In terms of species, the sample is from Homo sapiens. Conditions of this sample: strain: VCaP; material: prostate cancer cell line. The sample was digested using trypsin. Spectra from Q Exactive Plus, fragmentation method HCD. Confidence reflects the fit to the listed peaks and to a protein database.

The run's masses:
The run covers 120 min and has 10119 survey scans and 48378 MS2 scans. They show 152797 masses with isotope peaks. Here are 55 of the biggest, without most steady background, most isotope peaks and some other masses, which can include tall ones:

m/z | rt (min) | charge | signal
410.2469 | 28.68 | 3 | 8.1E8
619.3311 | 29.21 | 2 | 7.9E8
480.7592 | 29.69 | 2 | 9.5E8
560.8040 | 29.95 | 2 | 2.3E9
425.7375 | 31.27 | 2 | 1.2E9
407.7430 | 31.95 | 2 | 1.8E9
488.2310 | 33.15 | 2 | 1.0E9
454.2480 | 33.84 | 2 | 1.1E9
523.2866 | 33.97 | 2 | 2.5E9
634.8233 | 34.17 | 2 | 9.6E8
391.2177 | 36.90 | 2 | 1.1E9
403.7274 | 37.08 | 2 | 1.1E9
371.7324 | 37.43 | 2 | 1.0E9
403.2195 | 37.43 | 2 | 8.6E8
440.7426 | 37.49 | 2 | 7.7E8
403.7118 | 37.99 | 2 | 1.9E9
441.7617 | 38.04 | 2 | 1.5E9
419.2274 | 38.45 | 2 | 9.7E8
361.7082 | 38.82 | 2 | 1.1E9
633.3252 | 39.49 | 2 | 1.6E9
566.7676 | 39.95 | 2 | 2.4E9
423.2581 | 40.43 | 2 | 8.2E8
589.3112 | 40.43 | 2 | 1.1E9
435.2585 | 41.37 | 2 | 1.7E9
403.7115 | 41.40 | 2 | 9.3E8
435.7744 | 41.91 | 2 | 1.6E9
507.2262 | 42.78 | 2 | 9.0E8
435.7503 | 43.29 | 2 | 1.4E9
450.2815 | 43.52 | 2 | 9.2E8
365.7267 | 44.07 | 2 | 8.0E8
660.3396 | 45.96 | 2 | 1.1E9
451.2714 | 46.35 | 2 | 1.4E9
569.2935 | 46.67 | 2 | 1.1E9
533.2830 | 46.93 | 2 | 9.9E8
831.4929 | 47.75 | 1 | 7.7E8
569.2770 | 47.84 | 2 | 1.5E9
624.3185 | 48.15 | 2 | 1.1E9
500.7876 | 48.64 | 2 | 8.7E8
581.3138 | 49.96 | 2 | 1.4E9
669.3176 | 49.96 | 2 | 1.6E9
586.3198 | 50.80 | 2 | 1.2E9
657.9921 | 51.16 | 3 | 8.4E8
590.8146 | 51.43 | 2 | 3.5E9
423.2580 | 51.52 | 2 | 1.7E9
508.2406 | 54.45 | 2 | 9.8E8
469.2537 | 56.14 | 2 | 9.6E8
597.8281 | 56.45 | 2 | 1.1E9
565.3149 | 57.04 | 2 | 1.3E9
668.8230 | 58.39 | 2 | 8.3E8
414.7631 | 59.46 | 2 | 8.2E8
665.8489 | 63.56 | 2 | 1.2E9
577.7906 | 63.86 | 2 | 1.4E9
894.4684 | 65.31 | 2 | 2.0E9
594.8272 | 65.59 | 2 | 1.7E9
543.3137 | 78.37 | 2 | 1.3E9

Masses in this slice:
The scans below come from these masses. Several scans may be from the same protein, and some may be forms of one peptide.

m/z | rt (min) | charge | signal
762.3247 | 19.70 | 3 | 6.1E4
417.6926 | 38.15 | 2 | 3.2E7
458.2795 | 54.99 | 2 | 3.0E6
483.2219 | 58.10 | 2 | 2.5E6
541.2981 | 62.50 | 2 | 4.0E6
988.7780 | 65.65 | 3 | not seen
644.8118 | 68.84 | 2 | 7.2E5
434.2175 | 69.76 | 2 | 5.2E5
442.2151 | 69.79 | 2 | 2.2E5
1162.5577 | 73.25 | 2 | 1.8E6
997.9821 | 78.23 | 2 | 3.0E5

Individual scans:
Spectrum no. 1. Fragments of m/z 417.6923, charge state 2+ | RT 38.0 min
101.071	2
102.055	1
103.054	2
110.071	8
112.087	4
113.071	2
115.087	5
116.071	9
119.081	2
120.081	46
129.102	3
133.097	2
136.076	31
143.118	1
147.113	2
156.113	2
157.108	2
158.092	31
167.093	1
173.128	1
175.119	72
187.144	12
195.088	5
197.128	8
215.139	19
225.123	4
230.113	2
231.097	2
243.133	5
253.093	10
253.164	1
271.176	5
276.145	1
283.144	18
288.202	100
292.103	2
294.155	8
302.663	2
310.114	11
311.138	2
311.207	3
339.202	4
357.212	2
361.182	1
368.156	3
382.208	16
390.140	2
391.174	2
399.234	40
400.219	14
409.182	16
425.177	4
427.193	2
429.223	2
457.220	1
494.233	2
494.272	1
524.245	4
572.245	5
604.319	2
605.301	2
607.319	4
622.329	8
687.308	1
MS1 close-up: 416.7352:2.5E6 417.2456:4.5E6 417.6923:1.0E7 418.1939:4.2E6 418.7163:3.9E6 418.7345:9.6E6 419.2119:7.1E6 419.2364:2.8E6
Fragment annotation: {"y1": 116.071, "y2": 231.097, "y3": 368.156, "y4": 425.177, "y5": 524.245, "y6": 687.308, "b2": 311.138, "a2": 283.144, "a3": 382.208, "precursor-NH3++": 409.182, "VGH internal": 294.155, "GHD internal": 310.114, "YVGH internal": 457.220, "immonium H": 110.071, "immonium F": 120.081, "immonium Y": 136.076}
Putative IDs:
1. FYVGHDP (90%)
Protein: NADH dehydrogenase [ubiquinone] 1 alpha subcomplex subunit 6 (NDUFA6, P56556)

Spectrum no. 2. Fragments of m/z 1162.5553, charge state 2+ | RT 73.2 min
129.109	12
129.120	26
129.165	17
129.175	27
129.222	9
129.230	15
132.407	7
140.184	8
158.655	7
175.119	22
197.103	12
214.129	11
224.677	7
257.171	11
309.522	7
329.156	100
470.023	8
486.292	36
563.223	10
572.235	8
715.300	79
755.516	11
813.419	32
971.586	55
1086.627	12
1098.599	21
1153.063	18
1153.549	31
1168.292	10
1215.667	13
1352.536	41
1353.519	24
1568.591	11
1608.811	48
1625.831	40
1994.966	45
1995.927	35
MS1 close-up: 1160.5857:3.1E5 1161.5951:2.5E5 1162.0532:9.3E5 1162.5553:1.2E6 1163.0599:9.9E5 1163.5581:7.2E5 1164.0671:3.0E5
Fragment annotation: {"y1": 175.119, "y6": 755.516, "y8": 971.586, "y9": 1086.627, "y10": 1215.667, "y13": 1608.811, "y17": 1994.966, "b2": 214.129, "b3": 329.156, "b7": 715.300, "b12": 1352.536, "b14": 1568.591, "b2-NH3": 197.103, "precursor-H2O++": 1153.063, "precursor-NH3++": 1153.549}
Putative IDs:
1. GRDPSSDTYEEDSELLLQIR with an M+1 precursor (90%)
Protein: SUMO-activating enzyme subunit 1 (SAE1, Q9UBE0)

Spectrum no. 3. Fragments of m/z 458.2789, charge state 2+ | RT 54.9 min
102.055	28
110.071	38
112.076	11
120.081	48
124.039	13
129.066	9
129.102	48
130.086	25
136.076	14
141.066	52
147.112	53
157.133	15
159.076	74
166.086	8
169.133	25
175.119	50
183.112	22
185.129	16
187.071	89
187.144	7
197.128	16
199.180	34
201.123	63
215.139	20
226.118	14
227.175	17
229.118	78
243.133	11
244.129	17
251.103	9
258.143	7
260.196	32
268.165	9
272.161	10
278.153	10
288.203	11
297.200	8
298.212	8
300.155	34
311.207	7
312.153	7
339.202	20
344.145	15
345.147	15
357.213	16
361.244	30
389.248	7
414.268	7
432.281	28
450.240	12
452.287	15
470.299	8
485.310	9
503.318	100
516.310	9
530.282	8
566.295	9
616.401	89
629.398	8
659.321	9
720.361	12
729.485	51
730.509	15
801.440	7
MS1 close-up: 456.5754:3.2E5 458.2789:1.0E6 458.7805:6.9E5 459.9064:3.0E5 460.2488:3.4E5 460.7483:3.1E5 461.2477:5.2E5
Fragment annotation: {"y1": 147.112, "y2": 260.196, "y3": 361.244, "y4": 432.281, "y5": 503.318, "y6": 616.401, "y7": 729.485, "b2": 187.071, "b3": 300.155, "y1-H2O": 129.102, "y1-NH3": 130.086, "y4-H2O": 414.268, "y5-H2O": 485.310, "a2": 159.076, "a3": 272.161, "LA-CO internal": 157.133, "LA internal": 185.129, "TL-CO internal": 187.144, "TL-H2O internal": 197.128, "LL-CO internal": 199.180, "TL internal": 215.139, "AAT-H2O internal": 226.118, "LL internal": 227.175, "EL internal": 243.133, "AAT internal": 244.129, "LLA internal": 298.212, "LAAT internal": 357.213, "immonium E": 102.055}
Putative IDs:
1. GELLAATLK (99%)
Protein: KICSTOR complex protein kaptin (KPTN, Q9Y664)

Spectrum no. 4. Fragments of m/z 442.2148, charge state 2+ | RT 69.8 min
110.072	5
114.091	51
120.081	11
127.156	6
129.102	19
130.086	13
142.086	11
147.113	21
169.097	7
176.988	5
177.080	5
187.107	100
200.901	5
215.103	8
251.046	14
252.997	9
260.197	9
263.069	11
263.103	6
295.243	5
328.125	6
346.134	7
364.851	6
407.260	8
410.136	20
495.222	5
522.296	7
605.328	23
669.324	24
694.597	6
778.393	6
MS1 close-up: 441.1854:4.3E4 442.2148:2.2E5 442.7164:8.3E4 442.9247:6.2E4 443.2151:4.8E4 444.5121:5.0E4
Fragment annotation: {"y1": 147.113, "y2": 260.197, "y3": 407.260, "y4": 522.296, "y5": 669.324, "b2": 215.103, "y1-H2O": 129.102, "y1-NH3": 130.086, "y5-CH4SO": 605.328, "a2": 187.107, "M(+15.99)D internal": 263.069, "DF internal": 263.103, "M(+15.99)DF internal": 410.136, "immonium F": 120.081}
Putative IDs:
1. DVM(+15.99)DFIK (99%)
Protein: Zinc finger ZZ-type and EF-hand domain-containing protein 1 (ZZEF1, O43149)

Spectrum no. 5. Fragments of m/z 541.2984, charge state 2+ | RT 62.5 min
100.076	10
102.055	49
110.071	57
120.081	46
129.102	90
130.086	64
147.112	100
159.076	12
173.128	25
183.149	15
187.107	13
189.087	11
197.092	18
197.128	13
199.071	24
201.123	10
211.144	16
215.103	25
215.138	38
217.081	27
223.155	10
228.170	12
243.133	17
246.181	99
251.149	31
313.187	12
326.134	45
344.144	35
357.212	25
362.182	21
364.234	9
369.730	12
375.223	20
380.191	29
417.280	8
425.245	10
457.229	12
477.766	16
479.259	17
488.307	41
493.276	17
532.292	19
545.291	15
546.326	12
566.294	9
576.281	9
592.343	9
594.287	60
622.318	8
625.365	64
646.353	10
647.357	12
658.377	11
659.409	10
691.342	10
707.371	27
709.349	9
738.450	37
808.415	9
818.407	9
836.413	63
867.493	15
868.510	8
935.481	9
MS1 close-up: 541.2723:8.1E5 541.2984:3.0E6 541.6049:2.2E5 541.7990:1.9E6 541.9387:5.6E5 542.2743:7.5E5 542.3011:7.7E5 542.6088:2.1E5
Fragment annotation: {"y1": 147.112, "y2": 246.181, "y3": 375.223, "y4": 488.307, "y5": 625.365, "y5++": 313.187, "y6": 738.450, "y6++": 369.730, "y7": 867.493, "y8++": 477.766, "b2": 215.103, "b3": 344.144, "b4": 457.229, "b5": 594.287, "b6": 707.371, "b7": 836.413, "b8": 935.481, "y1-H2O": 129.102, "y1-NH3": 130.086, "y2-H2O": 228.170, "y3-H2O": 357.212, "y7-H2O++": 425.245, "b2-H2O": 197.092, "b3-H2O": 326.134, "b5-H2O": 576.281, "b7-H2O": 818.407, "a1": 100.076, "a2": 187.107, "a5": 566.294, "a7": 808.415, "precursor-H2O++": 532.292, "SE-CO internal": 189.087, "SE-H2O internal": 199.071, "EL-CO internal": 215.138, "SE internal": 217.081, "LH-CO internal": 223.155, "EL internal": 243.133, "LH internal": 251.149, "ELH-H2O internal": 362.182, "LHL internal": 364.234, "ELH internal": 380.191, "HLEV internal": 479.259, "ELHL internal": 493.276, "immonium E": 102.055, "immonium H": 110.071}
Putative IDs:
1. (+27.99)-VSELHLEVK (90%)
Protein: Protein kinase C and casein kinase substrate in neurons protein 2 (PACSIN2, Q9UNF0)

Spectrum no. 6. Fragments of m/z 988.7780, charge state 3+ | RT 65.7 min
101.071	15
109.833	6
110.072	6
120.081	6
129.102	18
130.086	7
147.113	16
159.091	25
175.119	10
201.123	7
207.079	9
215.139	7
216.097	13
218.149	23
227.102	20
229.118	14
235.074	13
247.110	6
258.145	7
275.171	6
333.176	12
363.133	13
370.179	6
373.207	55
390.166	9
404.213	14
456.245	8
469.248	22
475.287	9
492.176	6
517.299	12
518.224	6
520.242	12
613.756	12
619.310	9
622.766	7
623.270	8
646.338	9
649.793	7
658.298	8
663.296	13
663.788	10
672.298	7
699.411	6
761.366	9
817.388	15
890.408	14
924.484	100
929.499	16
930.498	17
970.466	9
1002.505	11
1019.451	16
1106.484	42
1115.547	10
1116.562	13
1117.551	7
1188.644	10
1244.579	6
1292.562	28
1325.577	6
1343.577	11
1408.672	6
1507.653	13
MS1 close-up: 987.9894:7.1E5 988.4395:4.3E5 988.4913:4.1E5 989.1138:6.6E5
Fragment annotation: {"y1": 147.113, "y2": 218.149, "y3": 333.176, "y4": 404.213, "y5": 517.299, "y6": 646.338, "y7": 761.366, "y8": 890.408, "y9": 1019.451, "y10": 1106.484, "y11": 1292.562, "y13": 1507.653, "b2": 235.074, "b3": 363.133, "b4": 492.176, "b11++": 622.766, "b12": 1343.577, "b12++": 672.298, "y1-H2O": 129.102, "y1-NH3": 130.086, "y2-NH3": 201.123, "b11-H2O++": 613.756, "b12-H2O": 1325.577, "b12-H2O++": 663.296, "b12-NH3++": 663.788, "a2": 207.079, "SQ internal": 216.097, "immonium Q": 101.071, "immonium H": 110.072, "immonium W": 159.091, "b11++ isotope": 623.270}
Putative IDs:
1. M(+15.99)SQENISVHDSVISQWSEEDELADAK with an M+1 precursor (99%)
Protein: Zinc finger ZZ-type and EF-hand domain-containing protein 1 (ZZEF1, O43149)

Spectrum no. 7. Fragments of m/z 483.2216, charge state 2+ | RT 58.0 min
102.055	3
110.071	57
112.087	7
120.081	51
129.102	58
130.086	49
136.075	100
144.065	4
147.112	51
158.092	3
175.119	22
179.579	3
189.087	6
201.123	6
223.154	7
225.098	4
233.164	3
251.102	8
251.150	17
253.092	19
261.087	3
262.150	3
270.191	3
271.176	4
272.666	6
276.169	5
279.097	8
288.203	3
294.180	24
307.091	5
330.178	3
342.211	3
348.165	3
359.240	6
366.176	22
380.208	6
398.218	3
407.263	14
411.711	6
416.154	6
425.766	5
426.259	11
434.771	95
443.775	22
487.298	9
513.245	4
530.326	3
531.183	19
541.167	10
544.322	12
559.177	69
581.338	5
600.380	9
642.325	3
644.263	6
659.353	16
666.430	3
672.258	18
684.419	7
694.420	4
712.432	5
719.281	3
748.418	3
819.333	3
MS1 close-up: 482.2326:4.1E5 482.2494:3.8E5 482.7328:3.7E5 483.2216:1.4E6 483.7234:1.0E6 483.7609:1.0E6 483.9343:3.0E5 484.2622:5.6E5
Fragment annotation: {"y1": 147.112, "y2": 294.180, "y3": 407.263, "y4": 544.322, "y4++": 272.666, "y5": 659.353, "y5++": 330.178, "y6++": 411.711, "b2": 307.091, "b4": 559.177, "b5": 672.258, "b6": 819.333, "y1-H2O": 129.102, "y1-NH3": 130.086, "y2-H2O": 276.169, "y5-NH3": 642.325, "b4-H2O": 541.167, "a2": 279.097, "a4": 531.183, "a5": 644.263, "HL-CO internal": 223.154, "DH-CO internal": 225.098, "HL internal": 251.150, "DH internal": 253.092, "DHL internal": 366.176, "HLF internal": 398.218, "YDH internal": 416.154, "DHLF internal": 513.245, "immonium H": 110.071, "immonium F": 120.081, "immonium Y": 136.075}
Putative IDs:
1. (+27.99)-DYDHLFK (85%)
Protein: Ras-related protein Rab-35 (RAB35, Q15286)

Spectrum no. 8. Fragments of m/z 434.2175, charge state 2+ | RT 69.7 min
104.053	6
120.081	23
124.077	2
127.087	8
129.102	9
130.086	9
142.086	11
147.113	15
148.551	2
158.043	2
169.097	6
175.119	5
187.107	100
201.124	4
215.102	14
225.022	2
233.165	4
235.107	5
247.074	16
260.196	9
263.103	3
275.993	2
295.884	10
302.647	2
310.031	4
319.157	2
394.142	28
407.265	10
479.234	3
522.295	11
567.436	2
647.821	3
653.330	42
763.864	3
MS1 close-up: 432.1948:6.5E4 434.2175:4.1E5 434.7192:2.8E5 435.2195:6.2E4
Relative to scan 4, this peptide measures about 15.99 Da lighter. Recurring here: that scan's b2, y1, y2, y3 and y4. Shifted by that mass: that scan's y5 to 653.330.
Fragment annotation: {"y1": 147.113, "y2": 260.196, "y3": 407.265, "y4": 522.295, "y5": 653.330, "b2": 215.102, "y1-H2O": 129.102, "y1-NH3": 130.086, "a2": 187.107, "DF-CO internal": 235.107, "MD internal": 247.074, "DF internal": 263.103, "MDF internal": 394.142, "immonium M": 104.053, "immonium F": 120.081}
Putative IDs:
1. DVMDFIK (99%)
Protein: Zinc finger ZZ-type and EF-hand domain-containing protein 1 (ZZEF1, O43149)

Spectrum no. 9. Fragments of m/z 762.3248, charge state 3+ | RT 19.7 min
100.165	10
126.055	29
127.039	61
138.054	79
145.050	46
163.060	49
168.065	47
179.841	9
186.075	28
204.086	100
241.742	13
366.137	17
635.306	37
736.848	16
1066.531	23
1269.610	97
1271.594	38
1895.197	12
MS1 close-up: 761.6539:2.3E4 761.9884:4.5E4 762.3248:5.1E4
Fragment annotation: -
Putative IDs: no confident match

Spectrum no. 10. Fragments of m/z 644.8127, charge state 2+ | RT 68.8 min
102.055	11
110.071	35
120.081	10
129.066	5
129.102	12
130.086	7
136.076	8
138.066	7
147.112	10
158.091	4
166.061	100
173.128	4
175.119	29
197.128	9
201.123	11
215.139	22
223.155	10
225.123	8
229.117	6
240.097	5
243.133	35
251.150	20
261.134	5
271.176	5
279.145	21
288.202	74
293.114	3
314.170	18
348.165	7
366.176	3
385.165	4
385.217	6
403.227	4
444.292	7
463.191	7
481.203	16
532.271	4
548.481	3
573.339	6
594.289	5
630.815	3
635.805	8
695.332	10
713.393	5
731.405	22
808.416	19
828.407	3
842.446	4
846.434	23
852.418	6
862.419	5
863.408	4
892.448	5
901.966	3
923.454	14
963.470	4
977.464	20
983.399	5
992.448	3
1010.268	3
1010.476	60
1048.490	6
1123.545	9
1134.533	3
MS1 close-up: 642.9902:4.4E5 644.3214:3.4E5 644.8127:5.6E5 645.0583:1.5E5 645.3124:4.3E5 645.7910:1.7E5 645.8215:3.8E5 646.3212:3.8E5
Fragment annotation: {"y1": 175.119, "y2": 288.202, "y3": 403.227, "y4": 532.271, "y5": 695.332, "y5++": 348.165, "y6": 808.416, "y7": 923.454, "y8": 1010.476, "y9": 1123.545, "b1": 166.061, "b2": 279.145, "b3": 366.176, "b4": 481.203, "b5": 594.289, "y1-NH3": 158.091, "y2-NH3": 271.176, "y3-H2O": 385.217, "b2-H2O": 261.134, "b4-H2O": 463.191, "b8-H2O": 983.399, "a1": 138.066, "a2": 251.150, "precursor-H2O++": 635.805, "IS-CO internal": 173.128, "IS internal": 201.123, "DL internal": 229.117, "YE internal": 293.114, "immonium E": 102.055, "immonium H": 110.071, "immonium Y": 136.076}
Putative IDs:
1. (+27.99)-HISDLYEDLR (90%)
Protein: Plectin (PLEC, Q15149)

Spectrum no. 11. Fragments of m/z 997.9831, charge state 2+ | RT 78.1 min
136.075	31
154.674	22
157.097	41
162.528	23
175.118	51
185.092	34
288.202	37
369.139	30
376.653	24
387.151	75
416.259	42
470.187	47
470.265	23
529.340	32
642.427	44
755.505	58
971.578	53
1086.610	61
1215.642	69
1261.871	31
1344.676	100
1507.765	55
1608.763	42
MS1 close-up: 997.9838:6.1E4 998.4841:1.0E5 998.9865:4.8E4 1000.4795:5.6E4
Fragment annotation: {"y1": 175.118, "y2": 288.202, "y3": 416.259, "y4": 529.340, "y5": 642.427, "y6": 755.505, "y8": 971.578, "y9": 1086.610, "y10": 1215.642, "y11": 1344.676, "y12": 1507.765, "b2": 185.092, "b4": 387.151, "b4-H2O": 369.139, "b5-H2O": 470.187, "a2": 157.097, "immonium Y": 136.075}
Putative IDs:
1. PSSDTYEEDSELLLQIR (99%)
Protein: SUMO-activating enzyme subunit 1 (SAE1, Q9UBE0)

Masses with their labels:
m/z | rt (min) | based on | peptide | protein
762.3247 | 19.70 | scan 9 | unassigned | -
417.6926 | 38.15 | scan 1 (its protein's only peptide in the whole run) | FYVGHDP | NDUFA6 (rests on one peptide)
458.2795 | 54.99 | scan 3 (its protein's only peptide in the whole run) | GELLAATLK | KPTN (rests on one peptide)
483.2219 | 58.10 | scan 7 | (+27.99)-DYDHLFK | RAB35
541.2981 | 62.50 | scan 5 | (+27.99)-VSELHLEVK | PACSIN2
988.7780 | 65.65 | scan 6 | M(+15.99)SQENISVHDSVISQWSEEDELADAK with an M+1 precursor | ZZEF1
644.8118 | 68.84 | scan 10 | (+27.99)-HISDLYEDLR | PLEC
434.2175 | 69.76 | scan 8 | DVMDFIK | ZZEF1
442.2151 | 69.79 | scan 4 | DVM(+15.99)DFIK | ZZEF1
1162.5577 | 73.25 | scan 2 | GRDPSSDTYEEDSELLLQIR with an M+1 precursor | SAE1
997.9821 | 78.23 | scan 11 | PSSDTYEEDSELLLQIR | SAE1

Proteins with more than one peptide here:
- Scans 2 and 11: 2 peptides of SUMO-activating enzyme subunit 1 (SAE1, Q9UBE0). These scans cover residues 254-273 of its 346 residues.
- Scans 4, 6 and 8: 2 peptides of Zinc finger ZZ-type and EF-hand domain-containing protein 1 (ZZEF1, O43149). These scans cover residues 1559-1565 and 1709-1734 of its 2961 residues.